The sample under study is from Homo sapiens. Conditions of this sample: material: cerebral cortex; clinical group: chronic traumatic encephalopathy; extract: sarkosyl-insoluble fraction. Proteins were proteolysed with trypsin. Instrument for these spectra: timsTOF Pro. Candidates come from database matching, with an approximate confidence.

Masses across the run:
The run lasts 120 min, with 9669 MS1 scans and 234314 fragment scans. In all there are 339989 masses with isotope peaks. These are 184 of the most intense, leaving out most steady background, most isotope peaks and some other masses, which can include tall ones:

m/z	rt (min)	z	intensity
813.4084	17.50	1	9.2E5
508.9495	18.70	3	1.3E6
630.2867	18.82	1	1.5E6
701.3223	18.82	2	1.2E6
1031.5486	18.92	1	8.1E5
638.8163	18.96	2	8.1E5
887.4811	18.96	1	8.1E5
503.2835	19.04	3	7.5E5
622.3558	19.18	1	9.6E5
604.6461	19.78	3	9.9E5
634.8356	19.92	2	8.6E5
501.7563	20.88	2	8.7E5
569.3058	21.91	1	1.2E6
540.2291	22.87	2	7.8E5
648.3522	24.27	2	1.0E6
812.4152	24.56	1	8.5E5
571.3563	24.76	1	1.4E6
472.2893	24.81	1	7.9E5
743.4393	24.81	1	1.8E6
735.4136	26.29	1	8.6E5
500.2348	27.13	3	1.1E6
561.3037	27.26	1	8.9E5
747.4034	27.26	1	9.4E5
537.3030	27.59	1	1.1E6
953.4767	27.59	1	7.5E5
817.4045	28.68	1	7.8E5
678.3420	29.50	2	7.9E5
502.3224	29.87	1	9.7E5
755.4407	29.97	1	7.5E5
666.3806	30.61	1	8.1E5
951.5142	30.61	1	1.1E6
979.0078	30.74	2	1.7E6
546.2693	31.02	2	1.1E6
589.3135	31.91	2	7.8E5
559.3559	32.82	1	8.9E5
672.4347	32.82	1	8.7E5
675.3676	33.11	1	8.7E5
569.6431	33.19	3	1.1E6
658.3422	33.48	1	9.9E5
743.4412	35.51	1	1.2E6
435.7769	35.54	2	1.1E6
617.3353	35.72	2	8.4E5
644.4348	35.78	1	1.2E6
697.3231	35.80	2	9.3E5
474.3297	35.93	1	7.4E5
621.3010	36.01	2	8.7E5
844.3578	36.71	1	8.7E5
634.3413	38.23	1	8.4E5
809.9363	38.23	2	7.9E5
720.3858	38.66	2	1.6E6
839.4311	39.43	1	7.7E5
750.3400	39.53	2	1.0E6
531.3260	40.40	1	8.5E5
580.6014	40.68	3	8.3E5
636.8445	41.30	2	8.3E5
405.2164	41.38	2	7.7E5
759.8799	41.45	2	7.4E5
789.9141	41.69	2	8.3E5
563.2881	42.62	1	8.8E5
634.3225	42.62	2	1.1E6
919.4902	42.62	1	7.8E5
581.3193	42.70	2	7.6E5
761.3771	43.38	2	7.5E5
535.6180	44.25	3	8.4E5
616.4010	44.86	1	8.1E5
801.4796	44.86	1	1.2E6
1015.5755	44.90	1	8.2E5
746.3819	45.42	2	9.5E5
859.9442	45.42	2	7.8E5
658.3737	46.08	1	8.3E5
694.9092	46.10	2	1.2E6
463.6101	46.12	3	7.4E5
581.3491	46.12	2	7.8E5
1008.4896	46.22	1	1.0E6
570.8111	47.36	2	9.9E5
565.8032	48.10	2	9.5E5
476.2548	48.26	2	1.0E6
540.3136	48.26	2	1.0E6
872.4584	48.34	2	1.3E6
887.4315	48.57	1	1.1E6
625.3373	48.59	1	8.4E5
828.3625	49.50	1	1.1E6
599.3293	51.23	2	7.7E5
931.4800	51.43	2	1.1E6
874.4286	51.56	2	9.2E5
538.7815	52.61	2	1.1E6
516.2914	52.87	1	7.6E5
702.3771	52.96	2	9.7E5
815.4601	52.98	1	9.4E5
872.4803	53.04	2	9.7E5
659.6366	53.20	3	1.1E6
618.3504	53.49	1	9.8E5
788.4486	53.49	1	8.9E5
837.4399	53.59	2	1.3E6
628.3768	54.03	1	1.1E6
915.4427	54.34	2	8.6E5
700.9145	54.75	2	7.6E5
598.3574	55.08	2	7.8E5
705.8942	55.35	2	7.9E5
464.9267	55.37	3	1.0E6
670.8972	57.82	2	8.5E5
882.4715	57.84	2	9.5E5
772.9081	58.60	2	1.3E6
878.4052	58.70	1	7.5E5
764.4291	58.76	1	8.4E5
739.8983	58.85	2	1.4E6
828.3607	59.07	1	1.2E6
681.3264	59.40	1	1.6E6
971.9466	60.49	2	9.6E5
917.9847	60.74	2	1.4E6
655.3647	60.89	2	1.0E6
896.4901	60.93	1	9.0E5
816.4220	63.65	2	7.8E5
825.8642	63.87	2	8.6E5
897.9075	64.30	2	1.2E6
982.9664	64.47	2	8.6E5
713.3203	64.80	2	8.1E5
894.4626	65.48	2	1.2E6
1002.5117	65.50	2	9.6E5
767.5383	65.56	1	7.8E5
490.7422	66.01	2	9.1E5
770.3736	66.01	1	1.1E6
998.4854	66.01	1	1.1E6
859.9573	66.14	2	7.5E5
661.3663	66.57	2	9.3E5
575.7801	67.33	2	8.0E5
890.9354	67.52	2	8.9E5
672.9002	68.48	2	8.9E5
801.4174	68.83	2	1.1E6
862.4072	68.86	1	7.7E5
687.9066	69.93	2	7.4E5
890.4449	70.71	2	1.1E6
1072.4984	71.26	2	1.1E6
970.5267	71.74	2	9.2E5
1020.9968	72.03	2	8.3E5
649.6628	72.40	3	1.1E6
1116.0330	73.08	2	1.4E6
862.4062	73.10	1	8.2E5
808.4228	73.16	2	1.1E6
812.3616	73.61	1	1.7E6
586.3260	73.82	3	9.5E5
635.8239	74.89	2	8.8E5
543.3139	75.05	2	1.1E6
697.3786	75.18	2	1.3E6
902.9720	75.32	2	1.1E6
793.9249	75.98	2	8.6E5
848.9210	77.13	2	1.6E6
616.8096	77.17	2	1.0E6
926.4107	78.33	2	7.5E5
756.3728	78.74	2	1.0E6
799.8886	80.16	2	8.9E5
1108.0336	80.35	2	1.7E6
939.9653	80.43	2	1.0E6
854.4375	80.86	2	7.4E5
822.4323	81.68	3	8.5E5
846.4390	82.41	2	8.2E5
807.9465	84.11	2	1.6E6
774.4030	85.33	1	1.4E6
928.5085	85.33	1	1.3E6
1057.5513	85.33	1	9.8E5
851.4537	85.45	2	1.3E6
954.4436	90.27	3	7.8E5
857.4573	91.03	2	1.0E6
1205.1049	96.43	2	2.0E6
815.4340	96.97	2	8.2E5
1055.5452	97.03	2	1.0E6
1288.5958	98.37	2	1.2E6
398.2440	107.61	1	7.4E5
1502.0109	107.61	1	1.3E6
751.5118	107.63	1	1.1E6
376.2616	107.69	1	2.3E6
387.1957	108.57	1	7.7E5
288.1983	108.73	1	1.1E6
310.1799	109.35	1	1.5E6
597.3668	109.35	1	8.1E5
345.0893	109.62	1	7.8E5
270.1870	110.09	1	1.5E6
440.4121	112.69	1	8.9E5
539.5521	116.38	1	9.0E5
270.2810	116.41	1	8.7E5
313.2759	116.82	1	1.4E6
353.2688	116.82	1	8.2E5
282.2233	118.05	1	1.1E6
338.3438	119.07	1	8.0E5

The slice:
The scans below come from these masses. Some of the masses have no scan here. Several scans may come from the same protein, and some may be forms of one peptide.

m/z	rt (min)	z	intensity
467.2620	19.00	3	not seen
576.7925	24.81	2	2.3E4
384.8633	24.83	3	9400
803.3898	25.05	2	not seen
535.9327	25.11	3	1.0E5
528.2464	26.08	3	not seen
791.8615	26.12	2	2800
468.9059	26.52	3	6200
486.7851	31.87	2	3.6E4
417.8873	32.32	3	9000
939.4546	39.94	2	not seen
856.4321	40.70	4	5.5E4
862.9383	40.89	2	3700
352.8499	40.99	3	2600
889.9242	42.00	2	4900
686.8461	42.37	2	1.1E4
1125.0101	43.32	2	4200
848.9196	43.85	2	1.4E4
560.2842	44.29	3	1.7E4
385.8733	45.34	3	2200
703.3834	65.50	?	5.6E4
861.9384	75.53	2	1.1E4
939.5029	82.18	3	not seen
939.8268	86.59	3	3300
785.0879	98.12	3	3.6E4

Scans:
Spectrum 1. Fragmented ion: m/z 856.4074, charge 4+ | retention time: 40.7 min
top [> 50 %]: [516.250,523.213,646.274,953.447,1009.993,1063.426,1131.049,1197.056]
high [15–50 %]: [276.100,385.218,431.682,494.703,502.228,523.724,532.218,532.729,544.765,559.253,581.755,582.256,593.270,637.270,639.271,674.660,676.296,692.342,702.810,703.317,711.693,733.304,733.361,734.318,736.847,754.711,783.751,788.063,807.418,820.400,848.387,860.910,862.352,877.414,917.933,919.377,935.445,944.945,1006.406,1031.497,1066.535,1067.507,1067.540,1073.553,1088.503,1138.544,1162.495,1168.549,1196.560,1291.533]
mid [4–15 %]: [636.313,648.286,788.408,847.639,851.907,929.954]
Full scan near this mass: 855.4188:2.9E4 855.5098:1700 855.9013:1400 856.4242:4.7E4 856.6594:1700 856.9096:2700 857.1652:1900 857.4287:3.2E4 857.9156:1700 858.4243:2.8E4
Top candidate: SREESSGEGSGVEILANRPYTDGPGGSGQYTHK, probability 99%
Matched peaks: 385.22 y3 +THK, 733.36 y6 +GQY, 820.40 y7 +S, 877.41 y8 +G, 1031.50 y10 +PG, 516.25 y10^2, 1088.50 y11 +G, 544.77 y11^2, 734.32 y14^2 +YTD, 860.91 y16^2 +RP, 917.93 y17^2 +N, 953.45 y18^2 +A, 1009.99 y19^2 +L, 1066.54 y20^2 +I, 1131.05 y21^2 +E, 502.23 b4, 676.30 b6 +SS, 733.30 b7 +G, 862.35 b8 +E, 431.68 b8^2, 919.38 b9 +G, 1006.41 b10 +S, 1063.43 b11 +G, 532.22 b11^2, 1162.50 b12 +V, 581.76 b12^2, 1291.53 b13 +E, 646.27 b13^2, 702.81 b14^2 +I, 851.91 b17^2 +LAN, 929.95 b18^2 +R, 1196.56 b23^2, 593.27 y12-18^2, 944.95 y18-17^2, 494.70 b10-18^2, 523.21 b11-18^2, 637.27 b13-18^2, 582.26 b12^2 iso1

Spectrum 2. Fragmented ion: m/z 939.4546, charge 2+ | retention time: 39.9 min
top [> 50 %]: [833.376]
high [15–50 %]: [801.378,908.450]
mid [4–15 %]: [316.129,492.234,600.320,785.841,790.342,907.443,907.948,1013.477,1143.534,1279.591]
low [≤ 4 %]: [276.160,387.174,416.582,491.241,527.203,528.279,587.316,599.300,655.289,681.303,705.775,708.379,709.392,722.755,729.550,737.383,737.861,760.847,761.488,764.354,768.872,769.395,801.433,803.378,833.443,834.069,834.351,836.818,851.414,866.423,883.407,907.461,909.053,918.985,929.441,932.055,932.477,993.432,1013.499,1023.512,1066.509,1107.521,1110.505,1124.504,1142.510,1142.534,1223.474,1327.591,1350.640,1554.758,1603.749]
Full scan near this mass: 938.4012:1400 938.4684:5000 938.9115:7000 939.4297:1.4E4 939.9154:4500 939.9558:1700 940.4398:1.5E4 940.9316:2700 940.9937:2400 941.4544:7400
Top candidate: LVPM[+15.9949]AAHEASSLYSEEK, probability 99%
Matched peaks: 276.16 y2 +EK, 492.23 y4 +SE, 655.29 y5 +Y, 1013.48 y9, 1142.51 y10 +E, 1279.59 y11 +H, 1350.64 y12 +A, 833.38 y15^2 +PM[+15.9949]A, 528.28 b5, 1023.51 b10, 1110.51 b11 +S, 1124.50 y10-18, 801.38 y15-64^2

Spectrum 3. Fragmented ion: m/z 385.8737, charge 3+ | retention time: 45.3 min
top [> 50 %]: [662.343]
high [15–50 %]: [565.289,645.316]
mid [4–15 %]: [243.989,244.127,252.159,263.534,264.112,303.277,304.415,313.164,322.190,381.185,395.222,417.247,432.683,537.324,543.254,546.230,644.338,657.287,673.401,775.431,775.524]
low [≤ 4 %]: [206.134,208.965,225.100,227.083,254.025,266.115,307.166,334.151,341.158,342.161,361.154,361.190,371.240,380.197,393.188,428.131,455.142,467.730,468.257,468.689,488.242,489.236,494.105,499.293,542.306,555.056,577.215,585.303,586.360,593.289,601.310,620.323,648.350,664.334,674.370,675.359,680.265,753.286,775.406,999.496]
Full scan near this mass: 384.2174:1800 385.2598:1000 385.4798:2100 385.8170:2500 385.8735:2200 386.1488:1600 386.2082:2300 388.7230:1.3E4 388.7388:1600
Top candidate: VGSHIPGWFR, probability 99%
Matched peaks: 322.19 y2 +FR, 565.29 y4 +GW, 662.34 y5 +P, 775.43 y6 +I, 999.50 y8 +SH, 244.13 b3 +VGS, 381.19 b4 +H, 648.35 b7 +IPG, 645.32 y5-17, 380.20 parent-17^3, 225.10 int(SH)

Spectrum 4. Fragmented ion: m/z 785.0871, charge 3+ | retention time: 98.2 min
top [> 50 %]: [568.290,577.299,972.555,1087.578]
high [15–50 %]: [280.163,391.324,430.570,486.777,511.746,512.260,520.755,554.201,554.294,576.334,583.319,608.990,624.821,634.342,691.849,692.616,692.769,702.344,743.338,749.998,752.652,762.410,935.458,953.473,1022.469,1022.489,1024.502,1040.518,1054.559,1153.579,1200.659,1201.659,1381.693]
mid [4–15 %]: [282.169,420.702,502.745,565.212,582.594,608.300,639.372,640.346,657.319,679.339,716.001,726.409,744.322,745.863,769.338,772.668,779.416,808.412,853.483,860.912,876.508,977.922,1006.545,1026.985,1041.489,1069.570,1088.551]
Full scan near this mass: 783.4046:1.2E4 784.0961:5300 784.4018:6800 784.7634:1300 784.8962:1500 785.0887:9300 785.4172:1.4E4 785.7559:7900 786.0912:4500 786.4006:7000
Top candidate: ATRPSDDPLSLLDPLWTLNKT, probability 90%
Matched peaks: 576.33 y5, 762.41 y6 +W, 972.56 y8 +PL, 486.78 y8^2, 1087.58 y9 +D, 1200.66 y10 +L, 743.34 b7, 420.70 b8^2 +P, 953.47 b9 +L, 1040.52 b10 +S, 520.76 b10^2, 1153.58 b11 +L, 577.30 b11^2, 1381.69 b13 +LD, 280.16 y5-17^2, 1069.57 y9-18, 935.46 b9-18, 1022.49 b10-18, 511.75 b10-18^2, 568.29 b11-18^2, 624.82 b12-18^2, 779.42 parent-17^3, 639.37 int(PLSLLD), 1201.66 y10 iso1

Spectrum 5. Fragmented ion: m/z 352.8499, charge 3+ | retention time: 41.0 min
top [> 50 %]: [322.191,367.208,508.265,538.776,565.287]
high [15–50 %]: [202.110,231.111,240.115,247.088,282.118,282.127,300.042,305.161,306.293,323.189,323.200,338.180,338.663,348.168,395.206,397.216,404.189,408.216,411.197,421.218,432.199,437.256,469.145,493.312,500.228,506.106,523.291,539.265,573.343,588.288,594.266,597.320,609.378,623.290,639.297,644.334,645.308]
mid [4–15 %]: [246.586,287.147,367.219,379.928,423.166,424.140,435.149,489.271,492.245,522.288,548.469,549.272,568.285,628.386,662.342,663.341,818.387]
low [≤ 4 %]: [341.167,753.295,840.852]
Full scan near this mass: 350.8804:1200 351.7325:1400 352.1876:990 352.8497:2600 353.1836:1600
Against scan 3, this peptide measures about 99.07 Da lighter. Shared peaks include scan 3's y2, y4 and y5. Moved by the same mass: scan 3's b4 to 282.12 (b3 here), b7 to 549.27 (b6 here).
Top candidate: GSHIPGWFR, probability 98%
Matched peaks: 322.19 y2 +FR, 508.27 y3 +W, 565.29 y4 +G, 662.34 y5 +P, 282.12 b3 +GSH, 395.21 b4 +I, 549.27 b6 +PG, 305.16 y2-17, 645.31 y5-17, 367.21 a4, 338.18 int(SHI)

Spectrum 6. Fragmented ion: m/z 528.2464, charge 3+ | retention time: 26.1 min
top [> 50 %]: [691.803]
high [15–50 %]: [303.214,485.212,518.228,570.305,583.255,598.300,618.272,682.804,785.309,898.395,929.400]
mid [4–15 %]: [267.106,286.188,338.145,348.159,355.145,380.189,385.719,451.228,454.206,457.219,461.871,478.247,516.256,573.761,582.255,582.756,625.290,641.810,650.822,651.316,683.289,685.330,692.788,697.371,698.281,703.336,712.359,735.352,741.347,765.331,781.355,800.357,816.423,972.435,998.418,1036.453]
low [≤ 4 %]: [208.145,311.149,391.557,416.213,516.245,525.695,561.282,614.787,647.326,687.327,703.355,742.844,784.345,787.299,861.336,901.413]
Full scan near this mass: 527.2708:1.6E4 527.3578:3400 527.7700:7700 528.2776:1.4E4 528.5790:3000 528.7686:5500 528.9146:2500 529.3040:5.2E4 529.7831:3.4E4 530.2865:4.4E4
Top candidate: TVFAEHISDEC[+47.9847]KR, probability 90%
Matched peaks: 303.21 y2 +KR, 454.21 y3 +C[+47.9847], 583.26 y4 +E, 698.28 y5 +D, 785.31 y6 +S, 898.40 y7 +I, 518.23 y8^2 +H, 582.76 y9^2 +E, 618.27 y10^2 +A, 691.80 y11^2 +F, 741.35 y12^2 +V, 685.33 b6, 286.19 y2-17, 682.80 y11-18^2, 683.29 y11-17^2, 338.15 int(AEH), 348.16 int(FAE), 451.23 int(AEHI), 485.21 int(FAEH)

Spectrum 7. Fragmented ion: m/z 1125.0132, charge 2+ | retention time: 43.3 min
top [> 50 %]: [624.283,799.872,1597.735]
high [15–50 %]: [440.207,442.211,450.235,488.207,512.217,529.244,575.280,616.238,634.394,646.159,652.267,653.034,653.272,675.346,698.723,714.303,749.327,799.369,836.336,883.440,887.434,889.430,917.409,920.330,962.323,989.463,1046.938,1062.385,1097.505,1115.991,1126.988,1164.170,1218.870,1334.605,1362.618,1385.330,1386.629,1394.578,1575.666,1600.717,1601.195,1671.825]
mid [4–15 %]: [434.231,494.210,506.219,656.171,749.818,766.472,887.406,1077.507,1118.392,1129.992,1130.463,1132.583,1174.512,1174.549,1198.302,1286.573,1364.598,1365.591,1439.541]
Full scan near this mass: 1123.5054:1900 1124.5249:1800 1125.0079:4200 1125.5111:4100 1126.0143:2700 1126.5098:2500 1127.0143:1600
Top candidate: ASTAFC[+71.0371]PPAASSEAPDGPSSTAR, probability 90%
Matched peaks: 434.23 y4, 675.35 y7 +GPS, 887.43 y9 +PD, 1174.55 y12 +SEA, 1597.74 y17, 799.37 y17^2, 652.27 b6, 749.33 b7 +P, 917.41 b9 +PA, 1362.62 b14, 1386.63 y15-17, 1334.61 a14, 1115.99 parent-18^2

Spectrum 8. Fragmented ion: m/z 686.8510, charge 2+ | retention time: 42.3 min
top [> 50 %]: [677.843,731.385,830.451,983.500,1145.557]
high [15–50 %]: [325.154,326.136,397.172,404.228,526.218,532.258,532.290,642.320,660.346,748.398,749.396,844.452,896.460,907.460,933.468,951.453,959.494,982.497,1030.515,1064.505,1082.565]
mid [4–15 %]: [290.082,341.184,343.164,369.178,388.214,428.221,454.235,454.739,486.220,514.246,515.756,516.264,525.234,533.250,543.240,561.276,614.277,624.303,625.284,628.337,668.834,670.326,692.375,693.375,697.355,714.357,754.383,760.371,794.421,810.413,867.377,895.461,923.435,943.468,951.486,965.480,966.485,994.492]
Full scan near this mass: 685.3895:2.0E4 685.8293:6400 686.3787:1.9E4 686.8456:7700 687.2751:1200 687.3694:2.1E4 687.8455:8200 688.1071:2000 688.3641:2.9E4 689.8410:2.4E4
Top candidate: QVDAEVAQQWAK, probability 99%
Matched peaks: 404.23 y3 +WAK, 532.29 y4 +Q, 660.35 y5 +Q, 731.39 y6 +A, 830.45 y7 +V, 959.49 y8 +E, 1145.56 y10 +DA, 343.16 b3 +QVD, 543.24 b5 +AE, 714.36 y6-17, 325.15 b3-18, 326.14 b3-17, 397.17 b4-17, 525.23 b5-18, 526.22 b5-17, 624.30 b6-18, 625.28 b6-17, 951.45 b9-18, 677.84 parent-18^2

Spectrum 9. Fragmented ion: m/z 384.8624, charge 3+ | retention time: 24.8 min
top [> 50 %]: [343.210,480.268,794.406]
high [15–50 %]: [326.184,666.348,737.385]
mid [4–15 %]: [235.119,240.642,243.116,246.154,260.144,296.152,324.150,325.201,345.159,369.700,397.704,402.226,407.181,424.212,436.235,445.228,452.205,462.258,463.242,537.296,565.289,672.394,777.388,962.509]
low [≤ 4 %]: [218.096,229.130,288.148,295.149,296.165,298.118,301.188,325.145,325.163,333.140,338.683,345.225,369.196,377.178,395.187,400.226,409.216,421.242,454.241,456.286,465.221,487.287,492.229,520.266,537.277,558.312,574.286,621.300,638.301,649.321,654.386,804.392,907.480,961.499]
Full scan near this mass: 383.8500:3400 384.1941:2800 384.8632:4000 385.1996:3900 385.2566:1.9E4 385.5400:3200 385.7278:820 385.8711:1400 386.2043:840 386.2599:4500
Top candidate: AC[+71.0371]IGAWHPAR, probability 99%
Matched peaks: 246.15 y2 +AR, 343.21 y3 +P, 480.27 y4 +H, 240.64 y4^2, 666.35 y5 +W, 737.39 y6 +A, 369.20 y6^2, 794.41 y7 +G, 397.70 y7^2, 907.48 y8 +I, 454.24 y8^2, 229.13 y2-17, 325.20 y3-18, 326.18 y3-17, 462.26 y4-18, 463.24 y4-17, 649.32 y5-17, 325.16 y5-17^2, 777.39 y7-17, 218.10 a2, 235.12 int(HP), 345.16 int(C[+71.0371]IG), 452.21 int(GAWH)

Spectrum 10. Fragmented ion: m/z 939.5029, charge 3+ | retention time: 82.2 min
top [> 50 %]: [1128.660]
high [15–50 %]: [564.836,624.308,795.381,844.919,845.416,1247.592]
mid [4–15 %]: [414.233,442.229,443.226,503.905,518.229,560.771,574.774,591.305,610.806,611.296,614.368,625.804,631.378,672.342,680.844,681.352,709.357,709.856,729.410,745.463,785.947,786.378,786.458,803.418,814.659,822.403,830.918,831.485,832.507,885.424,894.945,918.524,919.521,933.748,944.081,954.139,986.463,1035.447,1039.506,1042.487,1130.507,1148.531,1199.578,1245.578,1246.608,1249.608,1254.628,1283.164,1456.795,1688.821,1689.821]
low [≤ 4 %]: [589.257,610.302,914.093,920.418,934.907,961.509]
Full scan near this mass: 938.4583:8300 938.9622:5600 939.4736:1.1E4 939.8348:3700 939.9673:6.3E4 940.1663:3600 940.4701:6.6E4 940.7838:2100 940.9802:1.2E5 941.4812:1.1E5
Top candidate: NHLPQDSQDLVLGGDVPISSIQATIAK, probability 90%
Matched peaks: 631.38 y6, 831.49 y8 +SI, 918.52 y9 +S, 1128.66 y11 +PI, 564.84 y11^2, 614.37 y12^2 +V, 1456.80 y15 +GGD, 920.42 b8, 1035.45 b9 +D, 518.23 b9^2, 1148.53 b10 +L, 574.77 b10^2, 1247.59 b11 +V, 624.31 b11^2, 680.84 b12^2 +L, 709.36 b13^2 +G, 795.38 b15^2 +GD, 1688.82 b16 +V, 844.92 b16^2, 1130.51 b10-18, 672.34 b12-17^2, 786.38 b15-18^2, 414.23 int(IQAT), 709.86 b13^2 iso1, 845.42 b16^2 iso1, 1689.82 b16 iso1

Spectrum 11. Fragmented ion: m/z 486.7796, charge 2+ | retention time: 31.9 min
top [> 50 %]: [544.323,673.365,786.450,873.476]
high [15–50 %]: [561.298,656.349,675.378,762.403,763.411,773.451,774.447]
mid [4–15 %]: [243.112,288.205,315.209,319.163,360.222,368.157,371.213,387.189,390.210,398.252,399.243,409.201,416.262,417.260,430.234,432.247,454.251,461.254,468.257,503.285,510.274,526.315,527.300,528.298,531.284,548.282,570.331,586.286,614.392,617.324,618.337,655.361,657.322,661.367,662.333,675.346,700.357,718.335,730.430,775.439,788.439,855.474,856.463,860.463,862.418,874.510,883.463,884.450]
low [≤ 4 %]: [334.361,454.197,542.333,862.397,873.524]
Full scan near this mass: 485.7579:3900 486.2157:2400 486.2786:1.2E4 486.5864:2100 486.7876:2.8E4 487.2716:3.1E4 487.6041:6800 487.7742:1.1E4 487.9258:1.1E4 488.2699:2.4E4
Top candidate: VSLEQQLR, probability 98%
Matched peaks: 288.21 y2 +LR, 416.26 y3 +Q, 544.32 y4 +Q, 673.37 y5 +E, 786.45 y6 +L, 873.48 y7 +S, 398.25 y3-18, 526.32 y4-18, 527.30 y4-17, 655.36 y5-18, 855.47 y7-18, 856.46 y7-17

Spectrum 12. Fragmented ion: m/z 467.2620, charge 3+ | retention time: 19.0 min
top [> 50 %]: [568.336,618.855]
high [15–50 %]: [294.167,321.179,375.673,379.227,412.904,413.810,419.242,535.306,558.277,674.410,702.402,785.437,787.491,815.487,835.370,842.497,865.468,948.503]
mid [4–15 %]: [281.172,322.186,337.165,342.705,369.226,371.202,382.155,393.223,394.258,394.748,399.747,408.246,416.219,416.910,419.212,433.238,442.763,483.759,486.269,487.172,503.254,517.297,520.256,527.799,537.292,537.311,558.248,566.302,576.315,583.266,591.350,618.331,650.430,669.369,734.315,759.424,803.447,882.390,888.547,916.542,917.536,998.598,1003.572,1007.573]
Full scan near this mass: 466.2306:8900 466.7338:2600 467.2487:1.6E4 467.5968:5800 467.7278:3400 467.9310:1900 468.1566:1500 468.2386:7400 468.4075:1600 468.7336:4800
Top candidate: ASNATLPPITVTSK, probability 60%; alternatively anything else, probability 40%
Matched peaks: 535.31 y5, 842.50 y8 +PPI, 558.28 b6, 865.47 b9 +PPI, 517.30 y5-18, 948.50 b10-18

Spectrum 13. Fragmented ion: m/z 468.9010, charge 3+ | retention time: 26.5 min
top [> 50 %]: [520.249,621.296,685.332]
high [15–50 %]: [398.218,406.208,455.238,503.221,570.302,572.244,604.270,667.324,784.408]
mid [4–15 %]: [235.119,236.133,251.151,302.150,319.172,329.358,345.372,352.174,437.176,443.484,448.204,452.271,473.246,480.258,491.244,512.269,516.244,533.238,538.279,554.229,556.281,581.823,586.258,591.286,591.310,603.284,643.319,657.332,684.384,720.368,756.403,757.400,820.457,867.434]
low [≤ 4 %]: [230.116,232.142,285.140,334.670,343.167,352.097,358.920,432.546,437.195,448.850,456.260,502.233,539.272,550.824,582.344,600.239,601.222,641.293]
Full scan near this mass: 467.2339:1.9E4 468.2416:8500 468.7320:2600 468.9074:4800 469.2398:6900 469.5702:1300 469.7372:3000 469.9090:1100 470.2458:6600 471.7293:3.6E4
Top candidate: IHFGTEVTNSSGR, probability 99%
Matched peaks: 232.14 y2 +GR, 319.17 y3 +S, 406.21 y4 +S, 520.25 y5 +N, 621.30 y6 +T, 720.37 y7 +V, 251.15 b2 +IH, 398.22 b3 +F, 455.24 b4 +G, 556.28 b5 +T, 685.33 b6 +E, 343.17 b6^2, 784.41 b7 +V, 302.15 y3-17, 502.23 y5-18, 503.22 y5-17, 603.28 y6-18, 604.27 y6-17, 352.17 y7-17^2, 538.28 b5-18, 667.32 b6-18, 867.43 b8-18, 491.24 b9-18^2, 756.40 a7

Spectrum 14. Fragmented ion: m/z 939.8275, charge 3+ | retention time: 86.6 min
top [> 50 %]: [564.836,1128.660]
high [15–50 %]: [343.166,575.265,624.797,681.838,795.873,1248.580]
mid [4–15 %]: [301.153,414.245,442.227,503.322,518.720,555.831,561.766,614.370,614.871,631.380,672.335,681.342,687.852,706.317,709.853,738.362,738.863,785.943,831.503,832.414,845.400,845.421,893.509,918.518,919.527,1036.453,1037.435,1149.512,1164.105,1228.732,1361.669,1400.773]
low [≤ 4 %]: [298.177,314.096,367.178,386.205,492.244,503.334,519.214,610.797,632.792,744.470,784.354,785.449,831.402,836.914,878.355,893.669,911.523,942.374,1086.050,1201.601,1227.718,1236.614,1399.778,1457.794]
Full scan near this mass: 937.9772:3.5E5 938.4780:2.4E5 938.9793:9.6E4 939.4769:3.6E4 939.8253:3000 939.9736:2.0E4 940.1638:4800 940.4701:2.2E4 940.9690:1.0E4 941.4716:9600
Relative to scan 10, the neutral mass is about 0.97 Da heavier. The peaks in common include scan 10's y6, y8, y9, y11, y11^2 and y12^2. Moved by the same mass, divided by the ion's charge: scan 10's b9^2 to 518.72, b10 to 1149.51, b10^2 to 575.27, b11 to 1248.58, b11^2 to 624.80.
Top candidate: N[+0.9840]HLPQDSQDLVLGGDVPISSIQATIAK, probability 75%; alternatively NHLPQ[+0.9840]DSQDLVLGGDVPISSIQATIAK, probability 20%
Localization is not certain.
Matched peaks for the first candidate: 503.32 y5, 631.38 y6 +Q, 744.47 y7 +I, 831.50 y8 +S, 918.52 y9 +S, 1128.66 y11 +PI, 564.84 y11^2, 1227.72 y12 +V, 614.37 y12^2, 1399.78 y14 +GD, 785.45 y16^2 +LG, 706.32 b6, 1036.45 b9 +SQD, 518.72 b9^2, 1149.51 b10 +L, 575.27 b10^2, 1248.58 b11 +V, 624.80 b11^2, 1361.67 b12 +L, 681.34 b12^2, 709.85 b13^2 +G, 738.36 b14^2 +G, 795.87 b15^2 +D, 845.40 b16^2 +V, 555.83 y11-18^2, 672.34 b12-18^2, 298.18 int(PIS), 301.15 int(QAT), 614.87 y12^2 iso1, 681.84 b12^2 iso1, 738.86 b14^2 iso1, 1400.77 y14 iso1

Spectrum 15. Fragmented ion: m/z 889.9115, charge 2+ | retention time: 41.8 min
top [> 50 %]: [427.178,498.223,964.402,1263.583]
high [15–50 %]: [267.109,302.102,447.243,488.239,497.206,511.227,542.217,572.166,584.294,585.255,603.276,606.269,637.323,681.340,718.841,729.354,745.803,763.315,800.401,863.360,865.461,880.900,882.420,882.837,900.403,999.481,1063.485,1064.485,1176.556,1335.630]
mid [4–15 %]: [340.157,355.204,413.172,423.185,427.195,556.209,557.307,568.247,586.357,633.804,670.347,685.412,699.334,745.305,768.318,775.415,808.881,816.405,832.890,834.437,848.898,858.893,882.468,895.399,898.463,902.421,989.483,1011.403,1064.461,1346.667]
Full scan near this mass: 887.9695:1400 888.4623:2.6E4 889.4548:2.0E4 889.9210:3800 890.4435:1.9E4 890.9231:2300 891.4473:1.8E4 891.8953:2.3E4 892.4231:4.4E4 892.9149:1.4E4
Top candidate: DDITASLVTTDHSEM[+15.9949]K, probability 90%
Matched peaks: 423.19 y3 +EM[+15.9949]K, 863.36 y7, 964.40 y8 +T, 1063.49 y9 +V, 1176.56 y10 +L, 1263.58 y11 +S, 900.40 y8-64, 427.18 b4-18, 498.22 b5-18, 585.26 b6-18, 898.46 b9-18, 999.48 b10-18, 880.90 parent-18^2

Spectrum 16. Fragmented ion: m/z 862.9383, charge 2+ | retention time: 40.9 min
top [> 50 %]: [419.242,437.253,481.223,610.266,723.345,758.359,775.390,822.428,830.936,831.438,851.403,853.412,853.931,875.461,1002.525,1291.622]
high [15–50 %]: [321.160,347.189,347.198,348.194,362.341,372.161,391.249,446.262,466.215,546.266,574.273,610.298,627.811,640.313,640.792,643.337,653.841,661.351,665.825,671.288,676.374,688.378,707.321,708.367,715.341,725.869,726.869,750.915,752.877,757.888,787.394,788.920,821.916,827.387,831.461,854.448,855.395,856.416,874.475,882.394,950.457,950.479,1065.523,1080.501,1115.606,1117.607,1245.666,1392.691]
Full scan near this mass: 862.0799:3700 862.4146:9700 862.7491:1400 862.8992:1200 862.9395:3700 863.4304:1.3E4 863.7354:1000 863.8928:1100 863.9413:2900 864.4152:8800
Top candidate: [+27.9949]-AHLMEIQVNGGTVAEK, probability 45%; alternatively anything else, probability 55%
Matched peaks: 347.19 y3 +AEK, 446.26 y4 +V, 661.35 y7 +GGT, 775.39 y8 +N, 874.48 y9 +V, 1002.53 y10 +Q, 1115.61 y11 +I, 481.22 b4, 610.27 b5 +E, 723.35 b6 +I, 851.40 b7 +Q, 950.48 b8 +V, 640.31 b12^2, 643.34 y7-18, 758.36 y8-17, 853.93 parent-18^2

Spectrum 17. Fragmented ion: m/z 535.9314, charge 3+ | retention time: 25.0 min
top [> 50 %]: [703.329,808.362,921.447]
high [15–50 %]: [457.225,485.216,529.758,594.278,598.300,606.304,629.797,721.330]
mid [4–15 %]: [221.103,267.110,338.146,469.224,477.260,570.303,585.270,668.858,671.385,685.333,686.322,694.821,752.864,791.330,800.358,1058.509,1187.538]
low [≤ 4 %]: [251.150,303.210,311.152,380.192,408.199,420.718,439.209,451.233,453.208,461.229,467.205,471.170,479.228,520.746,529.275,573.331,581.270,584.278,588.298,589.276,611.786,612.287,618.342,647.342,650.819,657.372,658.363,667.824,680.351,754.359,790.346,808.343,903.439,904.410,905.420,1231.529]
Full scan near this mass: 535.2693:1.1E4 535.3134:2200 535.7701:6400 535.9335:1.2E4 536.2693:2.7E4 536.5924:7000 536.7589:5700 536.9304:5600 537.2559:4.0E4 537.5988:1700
Compared with scan 6, the neutral mass is about 23.06 Da heavier. Recurring here: that scan's b6 and y2. Shifted by that mass: that scan's y3 to 477.26, y4 to 606.30, y5 to 721.33, y6 to 808.36, y7 to 921.45.
Top candidate: TVFAEHISDEC[+71.0371]KR, probability 99%
Matched peaks: 303.21 y2 +KR, 477.26 y3 +C[+71.0371], 606.30 y4 +E, 721.33 y5 +D, 808.36 y6 +S, 921.45 y7 +I, 461.23 y7^2, 1058.51 y8 +H, 529.76 y8^2, 1187.54 y9 +E, 594.28 y9^2, 629.80 y10^2 +A, 703.33 y11^2 +F, 469.22 y11^3, 752.86 y12^2 +V, 685.33 b6, 588.30 y4-18, 589.28 y4-17, 790.35 y6-18, 791.33 y6-17, 903.44 y7-18, 904.41 y7-17, 520.75 y8-18^2, 585.27 y9-18^2, 694.82 y11-17^2, 251.15 int(HI), 267.11 int(EH), 338.15 int(AEH), 380.19 int(EHI), 451.23 int(AEHI), 453.21 int(HISD), 485.22 int(FAEH), 905.42 y7-17 iso1

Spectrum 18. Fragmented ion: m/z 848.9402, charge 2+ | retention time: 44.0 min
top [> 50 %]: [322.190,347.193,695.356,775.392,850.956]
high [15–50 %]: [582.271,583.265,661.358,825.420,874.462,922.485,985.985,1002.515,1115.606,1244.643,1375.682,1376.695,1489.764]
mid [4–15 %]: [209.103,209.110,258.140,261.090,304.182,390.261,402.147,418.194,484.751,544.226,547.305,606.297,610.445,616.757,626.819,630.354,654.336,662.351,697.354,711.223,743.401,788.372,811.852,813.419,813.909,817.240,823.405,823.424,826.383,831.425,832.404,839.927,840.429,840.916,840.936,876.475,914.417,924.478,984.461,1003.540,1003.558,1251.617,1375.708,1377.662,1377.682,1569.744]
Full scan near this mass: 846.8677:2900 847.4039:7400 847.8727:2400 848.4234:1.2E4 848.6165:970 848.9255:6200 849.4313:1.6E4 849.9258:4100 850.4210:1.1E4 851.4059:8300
Top candidate: AHLMEIQVNGGTVAEK, probability 99%
Matched peaks: 347.19 y3 +AEK, 547.31 y5 +TV, 661.36 y7 +GG, 775.39 y8 +N, 874.46 y9 +V, 1002.52 y10 +Q, 1115.61 y11 +I, 1244.64 y12 +E, 1375.68 y13 +M, 813.42 y15^2 +HL, 209.10 b2 +AH, 322.19 b3 +L, 582.27 b5 +ME, 695.36 b6 +I, 823.41 b7 +Q, 922.49 b8 +V, 1251.62 b12, 258.14 y2-18, 304.18 b3-18, 839.93 parent-18^2, 840.43 parent-17^2, 261.09 int(ME), 840.94 parent-17^2 iso1, 1376.70 y13 iso1

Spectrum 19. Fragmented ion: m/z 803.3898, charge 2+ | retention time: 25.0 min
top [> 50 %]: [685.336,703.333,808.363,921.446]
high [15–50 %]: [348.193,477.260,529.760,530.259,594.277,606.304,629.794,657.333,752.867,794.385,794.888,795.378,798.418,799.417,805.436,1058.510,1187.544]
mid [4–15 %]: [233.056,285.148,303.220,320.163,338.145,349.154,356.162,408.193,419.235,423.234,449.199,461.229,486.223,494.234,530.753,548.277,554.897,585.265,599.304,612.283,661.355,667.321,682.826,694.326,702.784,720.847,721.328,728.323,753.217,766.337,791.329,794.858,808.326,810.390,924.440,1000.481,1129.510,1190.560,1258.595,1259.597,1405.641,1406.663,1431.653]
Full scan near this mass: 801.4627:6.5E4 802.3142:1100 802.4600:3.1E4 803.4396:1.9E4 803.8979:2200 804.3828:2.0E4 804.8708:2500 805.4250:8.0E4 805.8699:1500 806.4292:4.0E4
Same neutral mass as scan 17, in a different charge state and at about the same time. The peaks in common include that scan's y7^2, y8, y8^2, y9, y9^2, y10^2, y11^2 and y12^2.
Top candidate: TVFAEHISDEC[+71.0371]KR, probability 99%
Matched peaks: 477.26 y3 +C[+71.0371]KR, 606.30 y4 +E, 721.33 y5 +D, 808.36 y6 +S, 921.45 y7 +I, 461.23 y7^2, 1058.51 y8 +H, 529.76 y8^2, 1187.54 y9 +E, 594.28 y9^2, 1258.60 y10 +A, 629.79 y10^2, 1405.64 y11 +F, 703.33 y11^2, 752.87 y12^2 +V, 348.19 b3 +TVF, 419.24 b4 +A, 548.28 b5 +E, 685.34 b6 +H, 798.42 b7 +I, 1000.48 b9 +SD, 1129.51 b10 +E, 1431.65 b12 +C[+71.0371]K, 791.33 y6-17, 585.27 y9-18^2, 694.33 y11-18^2, 530.26 b5-18, 667.32 b6-18, 657.33 a6, 794.39 parent-18^2, 794.89 parent-17^2, 338.15 int(AEH), 1259.60 y10 iso1

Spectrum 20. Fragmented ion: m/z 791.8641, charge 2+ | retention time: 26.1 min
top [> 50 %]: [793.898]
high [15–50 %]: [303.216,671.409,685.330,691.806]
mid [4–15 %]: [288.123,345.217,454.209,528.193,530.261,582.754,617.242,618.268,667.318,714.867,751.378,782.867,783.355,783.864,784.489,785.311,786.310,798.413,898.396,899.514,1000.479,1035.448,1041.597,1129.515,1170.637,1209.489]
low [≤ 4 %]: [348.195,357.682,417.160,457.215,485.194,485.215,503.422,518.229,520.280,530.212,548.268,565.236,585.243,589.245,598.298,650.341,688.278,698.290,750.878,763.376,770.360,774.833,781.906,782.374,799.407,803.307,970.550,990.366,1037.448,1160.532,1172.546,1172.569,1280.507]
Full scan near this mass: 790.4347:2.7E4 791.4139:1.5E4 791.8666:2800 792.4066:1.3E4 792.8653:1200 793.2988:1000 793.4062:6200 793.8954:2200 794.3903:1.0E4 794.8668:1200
The same neutral mass as scan 6, at another charge and at about the same time. Shared peaks include that scan's y3, y5, y6, y7, y8^2, y9^2, y10^2 and y11^2.
Top candidate: TVFAEHISDEC[+47.9847]KR, probability 90%
Matched peaks: 303.22 y2 +KR, 454.21 y3 +C[+47.9847], 698.29 y5 +DE, 785.31 y6 +S, 898.40 y7 +I, 1035.45 y8 +H, 518.23 y8^2, 582.75 y9^2 +E, 618.27 y10^2 +A, 691.81 y11^2 +F, 348.20 b3 +TVF, 548.27 b5 +AE, 685.33 b6 +H, 798.41 b7 +I, 1000.48 b9 +SD, 1129.52 b10 +E, 1280.51 b11 +C[+47.9847], 565.24 y4-18, 530.26 b5-18, 667.32 b6-18, 520.28 a5, 782.87 parent-18^2, 783.36 parent-17^2, 485.22 int(FAEH), 783.86 parent-17^2 iso1

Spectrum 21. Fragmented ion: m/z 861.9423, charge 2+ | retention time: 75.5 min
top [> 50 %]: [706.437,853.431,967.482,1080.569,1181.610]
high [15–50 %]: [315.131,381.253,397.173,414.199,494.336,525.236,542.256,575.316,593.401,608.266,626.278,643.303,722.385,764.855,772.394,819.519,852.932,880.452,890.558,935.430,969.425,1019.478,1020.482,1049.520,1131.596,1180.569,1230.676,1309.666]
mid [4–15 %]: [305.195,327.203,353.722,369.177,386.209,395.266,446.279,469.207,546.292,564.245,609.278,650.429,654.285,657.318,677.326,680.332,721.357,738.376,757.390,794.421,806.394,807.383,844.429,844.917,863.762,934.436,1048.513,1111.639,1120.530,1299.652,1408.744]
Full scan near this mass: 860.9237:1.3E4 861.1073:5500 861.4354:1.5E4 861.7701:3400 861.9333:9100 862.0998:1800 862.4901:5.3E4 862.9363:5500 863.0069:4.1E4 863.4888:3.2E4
Top candidate: QADVQTLSSAFEAVTR, probability 99%
Matched peaks: 575.32 y5, 722.39 y6 +F, 880.45 y8 +SA, 967.48 y9 +S, 1080.57 y10 +L, 1181.61 y11 +T, 1309.67 y12 +Q, 1408.74 y13 +V, 315.13 b3 +QAD, 414.20 b4 +V, 542.26 b5 +Q, 643.30 b6 +T, 397.17 b4-17, 525.24 b5-17, 626.28 b6-17, 738.38 b7-18, 852.93 parent-18^2, 853.43 parent-17^2
Looks chimeric with: LPLAVVGSNTIIEVNGK, 2+, precursor 862.50. Ions: 395.27 b4, 494.34 b5, 546.29 y5, 593.40 b6, 1131.60 y11, 1230.68 y12

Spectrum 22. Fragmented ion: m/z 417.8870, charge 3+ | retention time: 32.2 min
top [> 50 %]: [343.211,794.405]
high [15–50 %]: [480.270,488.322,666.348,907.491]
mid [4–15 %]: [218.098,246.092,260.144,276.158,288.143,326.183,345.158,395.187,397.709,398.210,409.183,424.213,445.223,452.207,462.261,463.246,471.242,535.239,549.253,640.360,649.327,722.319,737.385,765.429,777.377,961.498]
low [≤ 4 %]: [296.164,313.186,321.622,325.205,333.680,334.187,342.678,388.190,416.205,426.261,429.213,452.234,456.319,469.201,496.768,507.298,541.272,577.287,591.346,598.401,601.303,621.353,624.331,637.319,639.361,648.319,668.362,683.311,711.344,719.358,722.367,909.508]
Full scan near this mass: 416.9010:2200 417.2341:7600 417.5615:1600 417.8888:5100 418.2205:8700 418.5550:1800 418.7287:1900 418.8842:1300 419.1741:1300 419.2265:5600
Against scan 9, the neutral mass is about 99.07 Da heavier. Shared peaks include scan 9's y3, y4, y5, y6, y7, y7^2 and y8.
Top candidate: VAC[+71.0371]IGAWHPAR, probability 99%
Matched peaks: 343.21 y3 +PAR, 480.27 y4 +H, 666.35 y5 +W, 333.68 y5^2, 737.39 y6 +A, 794.41 y7 +G, 397.71 y7^2, 907.49 y8 +I, 541.27 y9^2 +C[+71.0371], 345.16 b3 +VAC[+71.0371], 326.18 y3-17, 462.26 y4-18, 463.25 y4-17, 649.33 y5-17, 777.38 y7-17, 218.10 int(AC[+71.0371]-28), 246.09 int(AC[+71.0371]), 452.21 int(GAWH)

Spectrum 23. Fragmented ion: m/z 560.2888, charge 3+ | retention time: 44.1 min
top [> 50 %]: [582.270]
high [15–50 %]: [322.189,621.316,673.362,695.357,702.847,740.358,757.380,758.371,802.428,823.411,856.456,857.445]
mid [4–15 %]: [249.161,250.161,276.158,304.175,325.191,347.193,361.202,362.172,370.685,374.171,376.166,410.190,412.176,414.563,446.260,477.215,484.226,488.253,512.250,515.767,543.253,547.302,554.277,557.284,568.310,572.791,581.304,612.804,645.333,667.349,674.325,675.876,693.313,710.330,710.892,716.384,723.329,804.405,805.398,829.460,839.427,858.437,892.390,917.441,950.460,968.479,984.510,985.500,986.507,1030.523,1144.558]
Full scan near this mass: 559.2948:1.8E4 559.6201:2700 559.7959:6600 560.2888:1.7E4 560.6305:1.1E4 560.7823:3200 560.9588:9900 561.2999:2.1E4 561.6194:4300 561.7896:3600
Against scan 18, the neutral mass is about 18.02 Da lighter. The peaks in common include scan 18's b3, b5, b6, b7 and y3. Shifted by that mass, divided by the ion's charge: scan 18's y8 to 757.38, y9 to 856.46, y10 to 984.51, y15^2 to 804.41.
Top candidate: AHLMEIQVNGGT[-18.0106]VAEK, probability 80%; alternatively anything else, probability 20%
Matched peaks: 276.16 y2 +EK, 347.19 y3 +A, 446.26 y4 +V, 757.38 y8, 856.46 y9 +V, 984.51 y10 +Q, 804.41 y15^2, 322.19 b3 +AHL, 582.27 b5 +ME, 695.36 b6 +I, 823.41 b7 +Q, 568.31 y6-18, 740.36 y8-17, 370.69 y8-17^2, 839.43 y9-17, 304.18 b3-18, 805.40 b7-18, 758.37 b15-17^2, 554.28 parent-18^3

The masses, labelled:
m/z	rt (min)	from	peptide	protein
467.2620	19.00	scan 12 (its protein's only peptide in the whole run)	ASNATLPPITVTSK (uncertain)	CLCA1, if the peptide is right (rests on one peptide)
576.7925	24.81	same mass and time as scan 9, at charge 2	AC[+71.0371]IGAWHPAR	RPL3 (or a close relative)
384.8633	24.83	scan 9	AC[+71.0371]IGAWHPAR	RPL3 (or a close relative)
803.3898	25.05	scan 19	TVFAEHISDEC[+71.0371]KR	RPL3
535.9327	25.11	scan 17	TVFAEHISDEC[+71.0371]KR	RPL3
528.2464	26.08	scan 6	TVFAEHISDEC[+47.9847]KR	RPL3
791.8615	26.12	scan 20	TVFAEHISDEC[+47.9847]KR	RPL3
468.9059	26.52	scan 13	IHFGTEVTNSSGR	PITPNM1
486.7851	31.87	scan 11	VSLEQQLR	PTPN23
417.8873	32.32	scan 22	VAC[+71.0371]IGAWHPAR	RPL3 (or a close relative)
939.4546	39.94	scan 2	LVPM[+15.9949]AAHEASSLYSEEK	PTPN23
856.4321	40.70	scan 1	SREESSGEGSGVEILANRPYTDGPGGSGQYTHK	PITPNM1
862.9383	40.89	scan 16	[+27.9949]-AHLMEIQVNGGTVAEK (only a guess)	RPL3, if the peptide is right
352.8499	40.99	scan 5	GSHIPGWFR	PITPNM1
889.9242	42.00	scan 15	DDITASLVTTDHSEM[+15.9949]K	PTPN23
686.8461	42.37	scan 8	QVDAEVAQQWAK	NKIRAS1
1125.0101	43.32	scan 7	ASTAFC[+71.0371]PPAASSEAPDGPSSTAR	PITPNM1
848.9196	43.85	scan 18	AHLMEIQVNGGTVAEK	RPL3
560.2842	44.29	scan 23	AHLMEIQVNGGT[-18.0106]VAEK (uncertain)	RPL3, if the peptide is right
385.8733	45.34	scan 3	VGSHIPGWFR	PITPNM1
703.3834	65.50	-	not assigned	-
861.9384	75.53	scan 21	QADVQTLSSAFEAVTR	PITPNM1
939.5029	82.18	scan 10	NHLPQDSQDLVLGGDVPISSIQATIAK	PTPN23
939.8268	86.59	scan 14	N[+0.9840]HLPQDSQDLVLGGDVPISSIQATIAK (site uncertain)	PTPN23
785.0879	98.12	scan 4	ATRPSDDPLSLLDPLWTLNKT	PTPN23

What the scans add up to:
- Scans 1, 3, 5, 7, 13 and 21: 6 peptides of Membrane-associated phosphatidylinositol transfer protein 1 (PITPNM1, O00562). These scans cover residues 29-61, 65-74, 450-465, 663-685 and 968-980 of its 1244 residues.
- Scans 2, 4, 10, 11, 14 and 15: 5 peptides of Tyrosine-protein phosphatase non-receptor type 23 (PTPN23, Q9H3S7). These scans cover residues 360-376, 571-578, 584-599, 1478-1504 and 1616-1636 of its 1636 residues.
- Scans 6, 9, 17, 18, 19, 20 and 22: 4 peptides of Large ribosomal subunit protein uL3 (RPL3, P39023). These scans cover residues 104-116, 178-193 and 251-261 of its 403 residues. 2 of the peptides could also come from a close relative. Scans 16 and 23 may belong here too.